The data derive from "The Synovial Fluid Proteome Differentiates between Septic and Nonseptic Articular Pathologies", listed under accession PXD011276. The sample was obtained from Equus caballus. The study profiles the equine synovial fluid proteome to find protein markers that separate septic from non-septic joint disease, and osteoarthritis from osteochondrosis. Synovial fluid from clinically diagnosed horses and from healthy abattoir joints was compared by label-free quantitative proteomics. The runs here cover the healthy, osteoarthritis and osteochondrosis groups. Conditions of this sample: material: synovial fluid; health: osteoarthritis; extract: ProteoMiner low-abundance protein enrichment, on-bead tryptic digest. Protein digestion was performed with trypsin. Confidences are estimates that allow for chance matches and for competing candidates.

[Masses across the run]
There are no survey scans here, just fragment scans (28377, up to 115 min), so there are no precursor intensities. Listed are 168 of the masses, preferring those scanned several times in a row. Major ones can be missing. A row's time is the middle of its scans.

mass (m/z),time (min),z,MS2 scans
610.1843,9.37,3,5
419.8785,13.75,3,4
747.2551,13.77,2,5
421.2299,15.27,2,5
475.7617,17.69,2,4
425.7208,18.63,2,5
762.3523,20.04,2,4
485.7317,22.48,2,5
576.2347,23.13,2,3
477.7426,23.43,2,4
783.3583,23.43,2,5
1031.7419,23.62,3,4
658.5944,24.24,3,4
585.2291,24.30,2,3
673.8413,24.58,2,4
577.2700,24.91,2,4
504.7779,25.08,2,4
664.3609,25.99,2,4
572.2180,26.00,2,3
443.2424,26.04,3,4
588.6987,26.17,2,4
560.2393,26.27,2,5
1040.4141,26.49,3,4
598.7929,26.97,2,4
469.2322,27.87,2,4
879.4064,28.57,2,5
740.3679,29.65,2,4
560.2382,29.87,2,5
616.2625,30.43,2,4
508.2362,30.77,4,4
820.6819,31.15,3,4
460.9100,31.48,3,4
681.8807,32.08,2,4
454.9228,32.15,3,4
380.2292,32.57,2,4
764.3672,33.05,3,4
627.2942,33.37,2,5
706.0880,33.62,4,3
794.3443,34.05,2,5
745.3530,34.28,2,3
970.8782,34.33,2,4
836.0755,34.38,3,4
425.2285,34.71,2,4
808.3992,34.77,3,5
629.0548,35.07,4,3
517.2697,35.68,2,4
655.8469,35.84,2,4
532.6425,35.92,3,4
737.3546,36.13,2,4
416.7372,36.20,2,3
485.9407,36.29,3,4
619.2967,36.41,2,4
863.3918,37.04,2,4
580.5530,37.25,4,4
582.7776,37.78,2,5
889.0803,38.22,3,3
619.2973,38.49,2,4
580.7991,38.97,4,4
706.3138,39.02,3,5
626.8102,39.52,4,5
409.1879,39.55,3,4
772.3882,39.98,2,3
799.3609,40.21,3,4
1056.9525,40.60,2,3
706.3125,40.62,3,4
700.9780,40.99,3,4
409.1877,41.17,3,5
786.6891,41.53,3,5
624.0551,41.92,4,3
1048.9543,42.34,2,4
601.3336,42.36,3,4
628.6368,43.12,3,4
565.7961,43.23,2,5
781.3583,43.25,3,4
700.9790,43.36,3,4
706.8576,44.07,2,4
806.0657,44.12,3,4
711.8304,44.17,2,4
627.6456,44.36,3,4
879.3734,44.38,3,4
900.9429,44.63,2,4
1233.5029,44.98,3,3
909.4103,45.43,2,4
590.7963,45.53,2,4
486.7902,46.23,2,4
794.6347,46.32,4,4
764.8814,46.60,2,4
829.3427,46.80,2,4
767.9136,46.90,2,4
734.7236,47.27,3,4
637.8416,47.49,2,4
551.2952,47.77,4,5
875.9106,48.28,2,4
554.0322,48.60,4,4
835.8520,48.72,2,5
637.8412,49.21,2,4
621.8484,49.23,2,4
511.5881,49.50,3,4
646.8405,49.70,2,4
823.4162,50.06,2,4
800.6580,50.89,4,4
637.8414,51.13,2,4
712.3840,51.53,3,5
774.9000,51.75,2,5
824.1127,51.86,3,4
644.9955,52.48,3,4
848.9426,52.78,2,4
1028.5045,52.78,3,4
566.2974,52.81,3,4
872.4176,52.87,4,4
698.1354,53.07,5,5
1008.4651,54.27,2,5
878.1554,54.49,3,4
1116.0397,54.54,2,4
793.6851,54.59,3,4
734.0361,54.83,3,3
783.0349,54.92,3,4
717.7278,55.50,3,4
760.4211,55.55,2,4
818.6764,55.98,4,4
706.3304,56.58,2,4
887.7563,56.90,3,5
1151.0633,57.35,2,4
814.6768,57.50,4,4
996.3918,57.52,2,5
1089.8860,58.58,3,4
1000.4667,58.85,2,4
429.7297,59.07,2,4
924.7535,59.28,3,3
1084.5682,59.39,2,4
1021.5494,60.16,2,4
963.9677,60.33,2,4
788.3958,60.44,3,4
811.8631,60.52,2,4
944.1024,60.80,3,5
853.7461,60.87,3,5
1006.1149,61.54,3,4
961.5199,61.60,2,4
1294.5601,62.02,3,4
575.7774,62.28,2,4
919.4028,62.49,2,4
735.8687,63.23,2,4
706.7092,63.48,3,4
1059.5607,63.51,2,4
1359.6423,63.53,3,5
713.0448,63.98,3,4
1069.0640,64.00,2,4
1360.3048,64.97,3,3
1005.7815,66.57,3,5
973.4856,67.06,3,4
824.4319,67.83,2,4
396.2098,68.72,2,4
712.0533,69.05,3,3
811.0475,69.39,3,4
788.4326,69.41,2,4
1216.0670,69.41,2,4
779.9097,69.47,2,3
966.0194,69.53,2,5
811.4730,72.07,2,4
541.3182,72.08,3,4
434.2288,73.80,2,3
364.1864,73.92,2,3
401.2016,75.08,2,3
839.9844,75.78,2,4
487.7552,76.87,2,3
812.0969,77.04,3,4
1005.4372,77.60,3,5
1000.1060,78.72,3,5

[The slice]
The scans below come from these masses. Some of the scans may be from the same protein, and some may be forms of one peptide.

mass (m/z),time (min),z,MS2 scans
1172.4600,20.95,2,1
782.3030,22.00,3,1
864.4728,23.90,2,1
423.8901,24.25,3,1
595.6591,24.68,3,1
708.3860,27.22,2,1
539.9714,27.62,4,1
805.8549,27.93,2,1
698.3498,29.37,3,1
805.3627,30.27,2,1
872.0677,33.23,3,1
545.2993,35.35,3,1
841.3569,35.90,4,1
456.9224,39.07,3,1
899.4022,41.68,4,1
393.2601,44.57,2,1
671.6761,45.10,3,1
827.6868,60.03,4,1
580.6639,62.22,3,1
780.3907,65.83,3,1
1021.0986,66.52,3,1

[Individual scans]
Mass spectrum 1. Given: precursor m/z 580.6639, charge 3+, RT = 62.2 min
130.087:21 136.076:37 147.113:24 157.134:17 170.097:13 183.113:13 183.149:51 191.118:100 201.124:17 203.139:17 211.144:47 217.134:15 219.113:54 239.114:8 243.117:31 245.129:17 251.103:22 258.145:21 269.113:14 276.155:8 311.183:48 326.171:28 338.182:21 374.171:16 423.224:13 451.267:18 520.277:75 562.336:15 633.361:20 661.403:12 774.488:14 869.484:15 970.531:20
Candidates, best first:
  FALDPLITHVLPFEK (near certain)
Fragment matches: 130.09 y1-NH3+ | 147.11 y1+ | 183.15 int. PL-CO | 191.12 a2+ | 211.14 int. PL | 217.13 int. PF-CO | 219.11 b2+ | 239.11 int. TH | 245.13 int. PF | 258.15 y2-H2O+ | 276.16 y2+ | 326.17 int. LDP | 338.18 int. THV | 374.17 int. PFE | 423.22 y3+ | 451.27 int. ITHV | 520.28 y4+ | 562.34 int. PLITH | 633.36 y5+ | 661.40 int. PLITHV | 869.48 y7+ | 970.53 y8+

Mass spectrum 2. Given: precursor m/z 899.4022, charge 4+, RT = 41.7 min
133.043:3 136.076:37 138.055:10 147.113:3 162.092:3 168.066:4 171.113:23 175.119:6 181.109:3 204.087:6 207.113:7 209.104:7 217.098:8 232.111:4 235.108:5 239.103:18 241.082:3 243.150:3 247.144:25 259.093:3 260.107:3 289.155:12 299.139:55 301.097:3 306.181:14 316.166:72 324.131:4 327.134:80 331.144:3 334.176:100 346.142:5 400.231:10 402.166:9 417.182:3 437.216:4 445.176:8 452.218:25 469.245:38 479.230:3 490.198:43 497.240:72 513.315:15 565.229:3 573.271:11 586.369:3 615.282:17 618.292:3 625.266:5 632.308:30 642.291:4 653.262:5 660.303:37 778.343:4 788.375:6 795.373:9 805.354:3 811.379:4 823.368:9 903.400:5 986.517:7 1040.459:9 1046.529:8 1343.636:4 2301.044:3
Candidates, best first:
  FSEEGTC(+57.02)VAVVDERPINYC(+57.02)ASGLHDC(+57.02)DIPQR (very likely)
Fragment matches: 133.04 immonium C(cam) | 136.08 immonium Y | 175.12 y1+ | 207.11 a2+ | 217.10 b2-H2O+ | 235.11 b2+ | 346.14 b3-H2O+ | 400.23 y3+ | 513.32 y4+ | 788.38 y6+ | 903.40 y7+ | 1040.46 y8+ | 2301.04 y19+

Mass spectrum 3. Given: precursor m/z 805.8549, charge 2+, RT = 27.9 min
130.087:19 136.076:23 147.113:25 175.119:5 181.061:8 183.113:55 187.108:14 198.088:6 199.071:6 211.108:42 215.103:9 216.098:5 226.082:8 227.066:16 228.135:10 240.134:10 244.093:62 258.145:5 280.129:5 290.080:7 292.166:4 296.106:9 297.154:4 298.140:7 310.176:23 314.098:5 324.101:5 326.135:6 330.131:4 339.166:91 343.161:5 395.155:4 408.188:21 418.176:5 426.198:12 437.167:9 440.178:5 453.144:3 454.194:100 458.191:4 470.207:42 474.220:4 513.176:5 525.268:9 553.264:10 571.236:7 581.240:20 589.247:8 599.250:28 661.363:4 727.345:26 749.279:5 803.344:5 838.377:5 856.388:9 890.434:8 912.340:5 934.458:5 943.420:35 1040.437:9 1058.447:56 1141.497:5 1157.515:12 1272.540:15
Candidates, best first: not identified

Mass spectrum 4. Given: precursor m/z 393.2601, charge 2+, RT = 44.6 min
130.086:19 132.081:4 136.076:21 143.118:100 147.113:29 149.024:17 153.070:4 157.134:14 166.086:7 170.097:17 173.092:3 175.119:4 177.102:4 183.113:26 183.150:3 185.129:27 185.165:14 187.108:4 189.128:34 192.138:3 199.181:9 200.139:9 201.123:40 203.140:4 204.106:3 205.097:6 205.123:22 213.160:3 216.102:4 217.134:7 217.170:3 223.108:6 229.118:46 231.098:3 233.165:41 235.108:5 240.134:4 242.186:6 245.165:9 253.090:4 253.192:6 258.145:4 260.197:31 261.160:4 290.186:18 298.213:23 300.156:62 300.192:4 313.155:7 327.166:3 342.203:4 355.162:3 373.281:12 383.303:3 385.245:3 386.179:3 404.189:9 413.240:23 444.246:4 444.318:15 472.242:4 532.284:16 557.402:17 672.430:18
Candidates, best first:
  LDLALIK (near certain)
Fragment matches: 130.09 y1-NH3+ | 147.11 y1+ | 201.12 a2+ | 229.12 b2+ | 242.19 y2-H2O+ | 260.20 y2+ | 298.21 int. LAL | 300.16 int. DLA | 342.20 b3+ | 373.28 y3+ | 385.25 a4+ | 413.24 b4+ | 444.32 y4+ | 557.40 y5+ | 672.43 y6+

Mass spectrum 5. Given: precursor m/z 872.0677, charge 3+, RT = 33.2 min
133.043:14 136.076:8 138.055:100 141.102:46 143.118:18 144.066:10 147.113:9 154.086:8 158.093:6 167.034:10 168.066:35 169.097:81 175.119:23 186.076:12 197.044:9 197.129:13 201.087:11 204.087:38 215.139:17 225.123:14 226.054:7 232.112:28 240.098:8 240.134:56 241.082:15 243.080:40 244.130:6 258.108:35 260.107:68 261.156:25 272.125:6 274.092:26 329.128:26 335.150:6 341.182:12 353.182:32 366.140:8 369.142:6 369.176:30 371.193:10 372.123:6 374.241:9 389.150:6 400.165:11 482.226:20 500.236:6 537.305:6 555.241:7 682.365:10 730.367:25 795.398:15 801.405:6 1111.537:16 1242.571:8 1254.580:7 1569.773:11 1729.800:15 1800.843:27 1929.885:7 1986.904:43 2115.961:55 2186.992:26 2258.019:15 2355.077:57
Candidates, best first:
  VC(+57.02)PAAEGEAC(+57.02)GGALGRPC(+57.02)APGLQC(+57.02)R (near certain)
Fragment matches: 133.04 immonium C(cam) | 158.09 y1-NH3+ | 175.12 y1+ | 240.10 int. AEG-H2O | 240.13 int. PAA | 258.11 int. AEG | 260.11 b2+ | 272.13 int. AAE | 329.13 int. C(+57.02)PA | 335.15 y2+ | 369.18 int. PAAE | 400.17 int. C(+57.02)PAA | 555.24 int. PAAEGE | 730.37 y6+ | 801.41 y7+ | 1254.58 y11-NH3+ | 1569.77 y15+ | 1729.80 y16+ | 1800.84 y17+ | 1929.89 y18+ | 1986.90 y19+ | 2115.96 y20+ | 2186.99 y21+ | 2258.02 y22+ | 2355.08 y23+
Likely co-fragmented peptide: ELQEMSTQGSNYINK (2+), giving 147.11 y1+ | 261.16 y2+ | 371.19 b3+ | 374.24 y3+ | 500.24 b4+ | 537.31 y4+ | 795.40 y7+ | 1111.54 y10+ | 1242.57 y11+

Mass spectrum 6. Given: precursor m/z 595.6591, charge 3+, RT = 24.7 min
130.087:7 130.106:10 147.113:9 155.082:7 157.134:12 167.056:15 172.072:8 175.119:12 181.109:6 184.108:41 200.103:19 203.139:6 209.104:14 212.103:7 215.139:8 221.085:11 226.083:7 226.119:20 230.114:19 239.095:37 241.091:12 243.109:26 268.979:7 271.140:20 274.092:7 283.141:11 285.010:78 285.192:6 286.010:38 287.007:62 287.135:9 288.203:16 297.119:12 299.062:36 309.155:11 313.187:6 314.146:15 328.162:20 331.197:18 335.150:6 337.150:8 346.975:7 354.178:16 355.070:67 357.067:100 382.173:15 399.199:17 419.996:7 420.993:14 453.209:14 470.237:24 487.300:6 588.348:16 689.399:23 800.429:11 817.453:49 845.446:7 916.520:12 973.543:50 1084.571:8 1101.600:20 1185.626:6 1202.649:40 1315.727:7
Candidates, best first:
  (+57.02)-VNGAAITQGVQTTRPSK (likely)
Fragment matches: 130.09 y1-NH3+ | 147.11 y1+ | 200.10 int. GAA | 243.11 int. NGA | 271.14 b2+ | 287.14 int. TQG | 313.19 y3-H2O+ | 314.15 int. NGAA | 328.16 b3+ | 331.20 y3+ | 382.17 b4-NH3+ | 399.20 b4+ | 453.21 b5-NH3+ | 470.24 b5+ | 487.30 y4+ | 588.35 y5+ | 689.40 y6+ | 800.43 y7-NH3+ | 817.45 y7+ | 916.52 y8+ | 973.54 y9+ | 1084.57 y10-NH3+ | 1101.60 y10+ | 1185.63 y11-NH3+ | 1202.65 y11+ | 1315.73 y12+

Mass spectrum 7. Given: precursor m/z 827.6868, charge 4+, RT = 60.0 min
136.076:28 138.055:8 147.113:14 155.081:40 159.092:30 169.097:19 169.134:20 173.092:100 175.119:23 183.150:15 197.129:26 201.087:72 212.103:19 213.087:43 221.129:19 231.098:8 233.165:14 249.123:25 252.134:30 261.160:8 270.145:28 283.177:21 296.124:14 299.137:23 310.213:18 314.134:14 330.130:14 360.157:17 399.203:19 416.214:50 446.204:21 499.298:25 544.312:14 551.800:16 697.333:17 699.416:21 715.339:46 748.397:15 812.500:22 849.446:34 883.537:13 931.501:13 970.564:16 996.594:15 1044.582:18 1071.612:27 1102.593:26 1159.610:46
Candidates, best first:
  AEETFLPVILGHEGAGIVESVGPGVTGFKPGDK (very likely)
Fragment matches: 147.11 y1+ | 173.09 a2+ | 201.09 b2+ | 212.10 int. GPG | 283.18 int. KPG | 310.21 int. LPV | 330.13 b3+ | 416.21 y4+ | 544.31 y5+ | 551.80 y11++ | 748.40 y7+ | 849.45 y8+ | 1102.59 y11+ | 1159.61 y12+

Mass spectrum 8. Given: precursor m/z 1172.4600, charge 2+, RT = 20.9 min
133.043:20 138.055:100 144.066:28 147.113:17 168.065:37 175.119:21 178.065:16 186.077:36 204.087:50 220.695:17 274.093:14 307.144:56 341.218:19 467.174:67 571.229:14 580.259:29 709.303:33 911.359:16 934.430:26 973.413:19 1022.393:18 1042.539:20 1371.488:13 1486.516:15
Candidates, best first:
  KNAC(+57.02)NGVNDC(+57.02)GDQSDELC(+57.02)C(+57.02)K (very likely)
Fragment matches: 133.04 immonium C(cam) | 147.11 y1+ | 307.14 y2+ | 467.17 y3+ | 571.23 b5-NH3+ | 580.26 y4+ | 709.30 y5+ | 911.36 y7+ | 973.41 b9+ | 1022.39 y8-NH3+ | 1371.49 y11+ | 1486.52 y12+

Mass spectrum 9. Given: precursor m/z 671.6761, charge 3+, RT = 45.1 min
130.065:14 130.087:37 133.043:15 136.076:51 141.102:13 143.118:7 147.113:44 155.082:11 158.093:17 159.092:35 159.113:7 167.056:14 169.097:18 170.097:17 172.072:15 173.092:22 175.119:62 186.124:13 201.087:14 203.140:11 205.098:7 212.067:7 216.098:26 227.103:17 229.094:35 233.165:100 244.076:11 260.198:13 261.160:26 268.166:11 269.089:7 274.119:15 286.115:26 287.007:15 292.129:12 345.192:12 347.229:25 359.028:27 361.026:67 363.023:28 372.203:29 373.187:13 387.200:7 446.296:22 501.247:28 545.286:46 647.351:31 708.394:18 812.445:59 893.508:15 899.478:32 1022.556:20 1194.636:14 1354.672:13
Candidates, best first:
  FLNNGIC(+57.02)TAEGKFDVSLK (near certain)
Fragment matches: 130.09 y1-NH3+ | 133.04 immonium C(cam) | 147.11 y1+ | 233.17 a2+ | 260.20 y2+ | 261.16 b2+ | 286.12 int. NNG | 347.23 y3+ | 446.30 y4+ | 708.39 y6+ | 893.51 y8+ | 1022.56 y9+ | 1194.64 y11+ | 1354.67 y12+

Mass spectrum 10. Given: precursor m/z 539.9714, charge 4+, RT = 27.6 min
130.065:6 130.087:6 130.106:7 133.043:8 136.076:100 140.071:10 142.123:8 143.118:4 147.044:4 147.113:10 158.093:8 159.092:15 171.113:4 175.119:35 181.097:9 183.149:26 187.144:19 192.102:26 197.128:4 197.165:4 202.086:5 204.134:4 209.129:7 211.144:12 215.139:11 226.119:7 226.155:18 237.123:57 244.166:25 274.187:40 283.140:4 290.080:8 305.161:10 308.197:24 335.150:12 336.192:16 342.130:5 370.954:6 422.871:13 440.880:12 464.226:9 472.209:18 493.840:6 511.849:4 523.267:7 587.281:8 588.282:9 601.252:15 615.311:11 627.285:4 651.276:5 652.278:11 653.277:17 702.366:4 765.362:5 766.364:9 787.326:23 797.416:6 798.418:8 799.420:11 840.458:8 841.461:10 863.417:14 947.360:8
Candidates, best first:
  YTGDKC(+57.02)ELDQC(+57.02)WEHC(+57.02)R (very likely)
Fragment matches: 133.04 immonium C(cam) | 136.08 immonium Y | 158.09 y1-NH3+ | 159.09 immonium W | 175.12 y1+ | 237.12 a2+ | 335.15 y2+ | 472.21 y3+ | 601.25 y4+ | 787.33 y5+ | 947.36 y6+

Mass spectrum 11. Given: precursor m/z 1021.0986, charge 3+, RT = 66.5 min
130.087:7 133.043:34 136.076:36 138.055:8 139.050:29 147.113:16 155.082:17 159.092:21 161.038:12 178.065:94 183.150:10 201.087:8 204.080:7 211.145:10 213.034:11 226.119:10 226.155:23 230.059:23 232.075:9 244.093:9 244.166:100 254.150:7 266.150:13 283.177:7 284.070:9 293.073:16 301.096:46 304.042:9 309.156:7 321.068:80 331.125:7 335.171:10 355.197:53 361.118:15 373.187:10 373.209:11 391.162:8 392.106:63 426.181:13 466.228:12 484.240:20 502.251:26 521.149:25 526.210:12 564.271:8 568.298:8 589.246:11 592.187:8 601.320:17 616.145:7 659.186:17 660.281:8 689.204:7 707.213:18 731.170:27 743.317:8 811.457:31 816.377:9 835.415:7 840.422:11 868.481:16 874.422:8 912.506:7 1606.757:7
Candidates, best first: unassigned

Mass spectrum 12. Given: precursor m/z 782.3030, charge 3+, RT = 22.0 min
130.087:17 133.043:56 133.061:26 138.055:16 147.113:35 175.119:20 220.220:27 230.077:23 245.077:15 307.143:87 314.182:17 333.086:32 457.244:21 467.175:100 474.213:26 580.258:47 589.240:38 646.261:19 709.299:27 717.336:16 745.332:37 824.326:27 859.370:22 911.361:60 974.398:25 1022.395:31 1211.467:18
Relative to scan 8, the neutral mass is about 0.98 Da heavier. Shared peaks include that scan's y1+, y2+, y3+, y4+, y5+ and y7+. Shifted by that mass: scan 8's b9+ to 974.40.
Candidates, best first:
  KNAC(+57.02)N(+0.98)GVNDC(+57.02)GDQSDELC(+57.02)C(+57.02)K (near certain)
Fragment matches: 130.09 y1-NH3+ | 133.04 immonium C(cam) | 147.11 y1+ | 230.08 int. ND | 245.08 int. DE | 307.14 y2+ | 314.18 b3+ | 333.09 int. C(+57.02)N(+0.98)G | 467.18 y3+ | 474.21 b4+ | 580.26 y4+ | 589.24 b5+ | 646.26 b6+ | 709.30 y5+ | 717.34 a7+ | 745.33 b7+ | 824.33 y6+ | 859.37 b8+ | 911.36 y7+ | 974.40 b9+ | 1022.40 y8-NH3+ | 1211.47 y10+

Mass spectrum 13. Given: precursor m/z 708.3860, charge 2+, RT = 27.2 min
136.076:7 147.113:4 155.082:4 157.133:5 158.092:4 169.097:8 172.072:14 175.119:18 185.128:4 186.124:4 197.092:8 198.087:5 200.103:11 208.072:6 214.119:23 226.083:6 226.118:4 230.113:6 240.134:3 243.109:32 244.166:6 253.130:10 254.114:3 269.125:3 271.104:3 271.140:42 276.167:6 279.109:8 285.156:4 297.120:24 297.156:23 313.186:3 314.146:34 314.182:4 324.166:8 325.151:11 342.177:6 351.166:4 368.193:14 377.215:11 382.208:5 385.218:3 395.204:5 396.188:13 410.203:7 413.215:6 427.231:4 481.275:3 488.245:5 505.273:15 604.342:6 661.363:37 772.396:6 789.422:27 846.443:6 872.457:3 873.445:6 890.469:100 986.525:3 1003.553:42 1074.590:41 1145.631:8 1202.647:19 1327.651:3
Candidates, best first:
  VNGAAITQGVQTTR (near certain)
Fragment matches: 157.13 int. AI-CO | 158.09 y1-NH3+ | 172.07 int. NG | 175.12 y1+ | 185.13 int. AI | 186.12 a2+ | 197.09 b2-NH3+ | 200.10 int. GAA | 214.12 b2+ | 230.11 int. TQ | 243.11 int. NGA | 253.13 b3-H2O+ | 254.11 b3-NH3+ | 271.14 b3+ | 276.17 y2+ | 285.16 int. QGV | 313.19 int. GAAI | 314.15 int. NGAA | 314.18 a4+ | 324.17 b4-H2O+ | 325.15 b4-NH3+ | 342.18 b4+ | 377.22 y3+ | 385.22 a5+ | 395.20 b5-H2O+ | 396.19 b5-NH3+ | 413.22 b5+ | 488.25 y4-NH3+ | 505.27 y4+ | 604.34 y5+ | 661.36 y6+ | 772.40 y7-NH3+ | 789.42 y7+ | 872.46 y8-H2O+ | 873.45 y8-NH3+ | 890.47 y8+ | 986.53 y9-NH3+ | 1003.55 y9+ | 1074.59 y10+ | 1145.63 y11+ | 1202.65 y12+

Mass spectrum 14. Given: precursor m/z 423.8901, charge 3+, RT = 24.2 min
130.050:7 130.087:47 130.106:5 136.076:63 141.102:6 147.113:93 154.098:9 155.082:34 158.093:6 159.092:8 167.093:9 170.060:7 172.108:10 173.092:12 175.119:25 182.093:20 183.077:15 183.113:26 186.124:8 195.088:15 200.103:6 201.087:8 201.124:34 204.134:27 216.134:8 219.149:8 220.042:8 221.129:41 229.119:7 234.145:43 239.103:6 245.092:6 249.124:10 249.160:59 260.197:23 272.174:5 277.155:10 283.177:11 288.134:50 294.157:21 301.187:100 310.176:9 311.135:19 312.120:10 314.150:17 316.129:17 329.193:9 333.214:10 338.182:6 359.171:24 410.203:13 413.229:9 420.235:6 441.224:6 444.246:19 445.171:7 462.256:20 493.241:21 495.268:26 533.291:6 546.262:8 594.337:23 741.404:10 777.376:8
Candidates, best first:
  QAEVTFVGHPGK (near certain)
Fragment matches: 130.09 y1-NH3+ | 147.11 y1+ | 172.11 a2+ | 182.09 b2-H2O+ | 183.08 b2-NH3+ | 186.12 y2-H2O+ | 200.10 b2+ | 204.13 y2+ | 283.18 y3-H2O+ | 294.16 int. VGH | 301.19 y3+ | 311.14 b3-H2O+ | 312.12 b3-NH3+ | 410.20 b4-H2O+ | 420.24 y4-H2O+ | 441.22 int. FVGH | 462.26 y9-H2O++ | 495.27 y5+ | 594.34 y6+ | 741.40 y7+

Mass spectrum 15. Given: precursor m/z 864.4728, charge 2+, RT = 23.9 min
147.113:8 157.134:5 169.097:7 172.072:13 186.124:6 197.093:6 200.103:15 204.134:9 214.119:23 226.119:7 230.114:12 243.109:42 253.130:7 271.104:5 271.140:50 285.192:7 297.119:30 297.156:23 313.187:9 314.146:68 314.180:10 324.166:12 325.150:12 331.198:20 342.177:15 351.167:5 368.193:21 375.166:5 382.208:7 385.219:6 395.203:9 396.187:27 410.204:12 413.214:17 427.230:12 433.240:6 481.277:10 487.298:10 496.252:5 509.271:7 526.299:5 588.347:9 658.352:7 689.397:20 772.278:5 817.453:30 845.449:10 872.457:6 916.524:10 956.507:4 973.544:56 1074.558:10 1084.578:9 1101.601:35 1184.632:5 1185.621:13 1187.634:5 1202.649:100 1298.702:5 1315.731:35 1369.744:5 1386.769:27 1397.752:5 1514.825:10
Compared with scan 13, this peptide measures about 312.17 Da heavier. The peaks in common include scan 13's b2+, b3+, b4+ and b5+. Moved by the same mass: that scan's y1+ to 487.30 (y4+ here), y2+ to 588.35 (y5+ here), y3+ to 689.40 (y6+ here), y4+ to 817.45 (y7+ here), y5+ to 916.52 (y8+ here).
Candidates, best first:
  VNGAAITQGVQTTRPSK (very likely)
Fragment matches: 147.11 y1+ | 172.07 int. NG | 186.12 a2+ | 197.09 b2-NH3+ | 200.10 int. GAA | 214.12 b2+ | 230.11 int. TQ | 243.11 int. NGA | 253.13 b3-H2O+ | 271.14 b3+ | 313.19 y3-H2O+ | 314.15 int. NGAA | 324.17 b4-H2O+ | 325.15 b4-NH3+ | 331.20 y3+ | 342.18 b4+ | 385.22 a5+ | 395.20 b5-H2O+ | 396.19 b5-NH3+ | 413.21 b5+ | 487.30 y4+ | 509.27 b6-NH3+ | 526.30 b6+ | 588.35 y5+ | 689.40 y6+ | 817.45 y7+ | 916.52 y8+ | 973.54 y9+ | 1084.58 y10-NH3+ | 1101.60 y10+ | 1184.63 y11-H2O+ | 1185.62 y11-NH3+ | 1202.65 y11+ | 1298.70 y12-NH3+ | 1315.73 y12+ | 1369.74 y13-NH3+ | 1386.77 y13+ | 1397.75 b14+ | 1514.83 y15+

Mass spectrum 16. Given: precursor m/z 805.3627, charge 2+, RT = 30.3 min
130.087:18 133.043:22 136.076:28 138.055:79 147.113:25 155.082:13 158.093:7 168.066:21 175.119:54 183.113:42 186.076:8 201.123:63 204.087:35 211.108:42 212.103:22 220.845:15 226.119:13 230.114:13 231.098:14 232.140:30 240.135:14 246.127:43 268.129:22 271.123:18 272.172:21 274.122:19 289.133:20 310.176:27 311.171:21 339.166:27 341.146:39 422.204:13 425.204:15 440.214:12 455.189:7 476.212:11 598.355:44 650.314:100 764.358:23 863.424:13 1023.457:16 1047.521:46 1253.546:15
Candidates, best first:
  EVGATEC(+57.02)VNPQDYK (near certain)
Fragment matches: 130.09 y1-NH3+ | 133.04 immonium C(cam) | 136.08 immonium Y | 147.11 y1+ | 201.12 a2+ | 211.11 b2-H2O+ | 212.10 int. GAT-H2O | 230.11 int. GAT | 268.13 b3-H2O+ | 310.18 y2+ | 311.17 int. VNP | 339.17 b4-H2O+ | 341.15 int. PQD | 425.20 y3+ | 440.21 b5-H2O+ | 455.19 int. NPQD | 650.31 y5+ | 764.36 y6+ | 863.42 y7+ | 1023.46 y8+ | 1253.55 y10+

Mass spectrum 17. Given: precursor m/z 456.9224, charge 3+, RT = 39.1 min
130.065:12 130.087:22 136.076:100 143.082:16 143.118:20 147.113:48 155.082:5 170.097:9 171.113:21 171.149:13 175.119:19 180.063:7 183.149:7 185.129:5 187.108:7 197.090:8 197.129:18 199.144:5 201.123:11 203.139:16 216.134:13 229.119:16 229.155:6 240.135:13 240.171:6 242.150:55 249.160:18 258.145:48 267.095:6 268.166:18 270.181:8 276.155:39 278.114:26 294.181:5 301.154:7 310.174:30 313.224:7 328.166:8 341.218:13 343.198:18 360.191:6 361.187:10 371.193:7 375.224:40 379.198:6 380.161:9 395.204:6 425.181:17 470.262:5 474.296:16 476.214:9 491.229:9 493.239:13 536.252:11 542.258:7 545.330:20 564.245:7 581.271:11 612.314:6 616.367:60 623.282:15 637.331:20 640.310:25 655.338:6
Candidates, best first:
  SKYNFIAAVVEK (near certain)
Fragment matches: 130.09 y1-NH3+ | 136.08 immonium Y | 143.08 int. AA | 143.12 int. AV-CO | 147.11 y1+ | 171.11 int. AV | 171.15 int. VV-CO | 185.13 int. IA | 199.14 int. VV | 201.12 int. VE-CO | 216.13 b2+ | 229.12 int. VE | 242.15 int. AAV | 258.15 y2-H2O+ | 270.18 int. AVV | 276.16 y2+ | 278.11 int. YN | 341.22 int. AAVV | 361.19 b3-H2O+ | 375.22 y3+ | 379.20 b3+ | 425.18 int. YNF | 474.30 y4+ | 476.21 b4-NH3+ | 493.24 b4+ | 545.33 y5+ | 612.31 a5+ | 616.37 y6+ | 623.28 b5-NH3+ | 640.31 b5+

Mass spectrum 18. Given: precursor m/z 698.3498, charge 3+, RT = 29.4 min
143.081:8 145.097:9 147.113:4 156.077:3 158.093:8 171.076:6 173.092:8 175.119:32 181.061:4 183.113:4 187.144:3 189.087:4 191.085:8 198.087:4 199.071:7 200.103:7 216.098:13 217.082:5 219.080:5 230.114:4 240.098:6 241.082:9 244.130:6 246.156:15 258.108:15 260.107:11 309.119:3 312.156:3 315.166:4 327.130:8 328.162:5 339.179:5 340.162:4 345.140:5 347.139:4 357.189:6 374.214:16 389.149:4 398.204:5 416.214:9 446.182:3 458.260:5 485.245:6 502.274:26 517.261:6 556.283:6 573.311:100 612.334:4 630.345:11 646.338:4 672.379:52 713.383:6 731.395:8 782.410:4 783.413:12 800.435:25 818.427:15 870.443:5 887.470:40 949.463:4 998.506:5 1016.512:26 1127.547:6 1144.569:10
Candidates, best first:
  TAKDTLTSMQESQVAQQAR (near certain)
Fragment matches: 145.10 a2+ | 158.09 y1-NH3+ | 171.08 int. TS-H2O | 173.09 b2+ | 175.12 y1+ | 189.09 int. TS | 191.09 int. SM-CO | 198.09 int. SQ-H2O | 199.07 int. DT-H2O | 200.10 int. AQ | 216.10 int. SQ | 217.08 int. DT | 219.08 int. SM | 230.11 int. QE-CO | 240.10 int. QE-H2O | 244.13 int. KD | 246.16 y2+ | 258.11 int. QE | 260.11 int. MQ | 315.17 int. AKD | 327.13 int. QES-H2O | 328.16 int. AQQ | 345.14 int. QES | 347.14 int. SMQ | 357.19 y3-NH3+ | 374.21 y3+ | 389.15 int. MQE | 398.20 b4-H2O+ | 416.21 b4+ | 458.26 int. KDTL | 485.25 y4-NH3+ | 502.27 y4+ | 517.26 b5+ | 556.28 y5-NH3+ | 573.31 y5+ | 612.33 b6-H2O+ | 630.35 b6+ | 672.38 y6+ | 713.38 b7-H2O+ | 731.40 b7+ | 783.41 y7-NH3+ | 800.44 y7+ | 818.43 b8+ | 870.44 y8-NH3+ | 887.47 y8+ | 949.46 b9+ | 998.51 y9-H2O+ | 1016.51 y9+ | 1127.55 y10-NH3+ | 1144.57 y10+

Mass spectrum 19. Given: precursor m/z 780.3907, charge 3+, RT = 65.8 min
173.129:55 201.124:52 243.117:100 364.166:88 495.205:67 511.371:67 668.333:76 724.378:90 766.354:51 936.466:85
Candidates, best first:
  VTPGSTC(+57.02)AVFGLGGVGLSAIMGC(+57.02)K (toss-up)
Fragment matches: 173.13 a2+ | 201.12 b2+ | 364.17 y3+ | 495.21 y4+ | 766.35 y7+ | 936.47 y9+

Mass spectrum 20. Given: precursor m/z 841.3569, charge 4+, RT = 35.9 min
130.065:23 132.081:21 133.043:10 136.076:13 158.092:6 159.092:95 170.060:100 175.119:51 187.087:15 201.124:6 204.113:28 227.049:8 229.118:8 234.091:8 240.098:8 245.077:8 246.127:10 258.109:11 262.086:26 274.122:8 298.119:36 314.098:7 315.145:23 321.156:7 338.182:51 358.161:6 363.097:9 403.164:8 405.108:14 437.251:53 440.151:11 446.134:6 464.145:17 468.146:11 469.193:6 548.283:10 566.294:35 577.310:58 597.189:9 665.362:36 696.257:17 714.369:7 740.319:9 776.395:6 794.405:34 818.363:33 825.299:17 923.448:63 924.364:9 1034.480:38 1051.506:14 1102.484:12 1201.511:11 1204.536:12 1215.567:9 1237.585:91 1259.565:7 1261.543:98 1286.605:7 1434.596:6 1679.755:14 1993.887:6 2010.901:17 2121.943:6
Candidates, best first:
  TC(+57.02)SDIDEC(+57.02)LEQPSVC(+57.02)GSHAIC(+57.02)NNHPGTFR isolated at M+1 (likely)
  TC(+57.02)SDIDEC(+57.02)LEQ(+0.98)PSVC(+57.02)GSHAIC(+57.02)NNHPGTFR (long shot)
Fragment matches for the leading candidate: 133.04 immonium C(cam) | 158.09 y1-NH3+ | 175.12 y1+ | 234.09 a2+ | 262.09 b2+ | 446.13 b4-H2O+ | 464.15 b4+ | 577.31 y5+ | 714.37 y6+ | 1102.48 y9+ | 1215.57 y10+ | 1286.61 y11+ | 1993.89 y18-NH3+ | 2010.90 y18+ | 2121.94 y19-NH3+

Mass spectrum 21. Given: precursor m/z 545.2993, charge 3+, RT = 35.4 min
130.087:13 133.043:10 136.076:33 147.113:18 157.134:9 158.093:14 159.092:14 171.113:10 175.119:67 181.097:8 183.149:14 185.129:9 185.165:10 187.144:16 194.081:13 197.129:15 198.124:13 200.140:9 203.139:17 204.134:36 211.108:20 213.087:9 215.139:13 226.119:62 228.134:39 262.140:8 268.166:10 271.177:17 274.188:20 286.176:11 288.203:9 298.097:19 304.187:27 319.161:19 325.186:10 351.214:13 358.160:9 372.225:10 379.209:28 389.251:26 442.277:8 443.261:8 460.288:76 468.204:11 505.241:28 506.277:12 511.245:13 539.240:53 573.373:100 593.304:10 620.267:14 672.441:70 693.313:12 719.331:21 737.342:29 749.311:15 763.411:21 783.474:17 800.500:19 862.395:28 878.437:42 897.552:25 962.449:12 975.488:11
Candidates, best first:
  AGLHC(+57.02)PTPQVIATIR (near certain)
Fragment matches: 133.04 immonium C(cam) | 157.13 int. IA-CO | 158.09 y1-NH3+ | 171.11 int. GL | 175.12 y1+ | 185.13 int. IA | 187.14 int. TI-CO | 197.13 int. TI-H2O | 198.12 int. PQ-CO | 200.14 int. QV-CO | 215.14 int. TI | 226.12 int. PQ | 228.13 int. QV | 268.17 int. IAT-H2O | 271.18 y2-NH3+ | 286.18 int. IAT | 288.20 y2+ | 298.10 int. HC(+57.02) | 325.19 int. PQV | 351.21 a4+ | 372.23 y3-NH3+ | 379.21 b4+ | 389.25 y3+ | 442.28 y4-H2O+ | 443.26 y4-NH3+ | 460.29 y4+ | 468.20 int. GLHC(+57.02) | 511.25 a5+ | 539.24 b5+ | 573.37 y5+ | 672.44 y6+ | 719.33 b7-H2O+ | 737.34 b7+ | 783.47 y7-NH3+ | 800.50 y7+ | 897.55 y8+ | 962.45 b9+

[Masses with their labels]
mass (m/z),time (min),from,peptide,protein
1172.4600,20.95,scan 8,KNAC(+57.02)NGVNDC(+57.02)GDQSDELC(+57.02)C(+57.02)K,CFI
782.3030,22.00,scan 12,KNAC(+57.02)N(+0.98)GVNDC(+57.02)GDQSDELC(+57.02)C(+57.02)K,CFI
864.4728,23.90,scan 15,VNGAAITQGVQTTRPSK,IGL
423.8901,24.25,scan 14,QAEVTFVGHPGK,NID1
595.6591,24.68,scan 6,(+57.02)-VNGAAITQGVQTTRPSK (uncertain),"IGL, if the peptide is right"
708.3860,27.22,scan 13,VNGAAITQGVQTTR,IGL
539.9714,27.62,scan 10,YTGDKC(+57.02)ELDQC(+57.02)WEHC(+57.02)R,LRP1
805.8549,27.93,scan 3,no label,-
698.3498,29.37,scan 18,TAKDTLTSMQESQVAQQAR,APOC3
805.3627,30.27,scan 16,EVGATEC(+57.02)VNPQDYK,Alcohol dehydrogenase E chain (P00327)
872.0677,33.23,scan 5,VC(+57.02)PAAEGEAC(+57.02)GGALGRPC(+57.02)APGLQC(+57.02)R,HTRA4
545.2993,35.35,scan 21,AGLHC(+57.02)PTPQVIATIR,Multifunctional fusion protein (F6RMK1)
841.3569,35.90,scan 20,TC(+57.02)SDIDEC(+57.02)LEQPSVC(+57.02)GSHAIC(+57.02)NNHPGTFR isolated at M+1 (uncertain),NID1
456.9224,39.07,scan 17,SKYNFIAAVVEK,HTRA4
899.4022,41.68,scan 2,FSEEGTC(+57.02)VAVVDERPINYC(+57.02)ASGLHDC(+57.02)DIPQR,NID1
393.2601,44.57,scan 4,LDLALIK,HTRA4
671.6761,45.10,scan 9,FLNNGIC(+57.02)TAEGKFDVSLK,CFI
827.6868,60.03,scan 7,AEETFLPVILGHEGAGIVESVGPGVTGFKPGDK,Enoyl reductase (ER) domain-containing protein (A0A3Q2I8V9)
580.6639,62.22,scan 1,FALDPLITHVLPFEK,Alcohol dehydrogenase E chain (P00327)
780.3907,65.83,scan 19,VTPGSTC(+57.02)AVFGLGGVGLSAIMGC(+57.02)K (uncertain),"Enoyl reductase (ER) domain-containing protein (A0A3Q2I8V9), if the peptide is right"
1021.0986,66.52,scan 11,no label,-

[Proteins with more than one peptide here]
- Scans 1 and 16: 2 peptides of Alcohol dehydrogenase E chain (P00327). These scans cover residues 235-248 and 341-355 of its 375 residues.
- Scans 2, 14 and 20: 3 peptides of Nidogen-1 (NID1, F6XH19). These scans cover residues 538-549, 726-754 and 763-793 of its 1266 residues.
- Scans 4, 5 and 17: 3 peptides of HtrA serine peptidase 4 (HTRA4, F6QQ32). These scans cover residues 71-95, 170-181 and 252-258 of its 482 residues.
- Scans 8, 9 and 12: 2 peptides of Complement factor I (CFI, A0A9L0RE17). These scans cover residues 160-177 and 297-316 of its 671 residues.
- Scans 13 and 15: 2 peptides of Immmunoglobulin lambda light chain variable region (IGL, A0A0A1E487). These scans cover residues 175-191 of its 226 residues. Scan 6 may belong here too.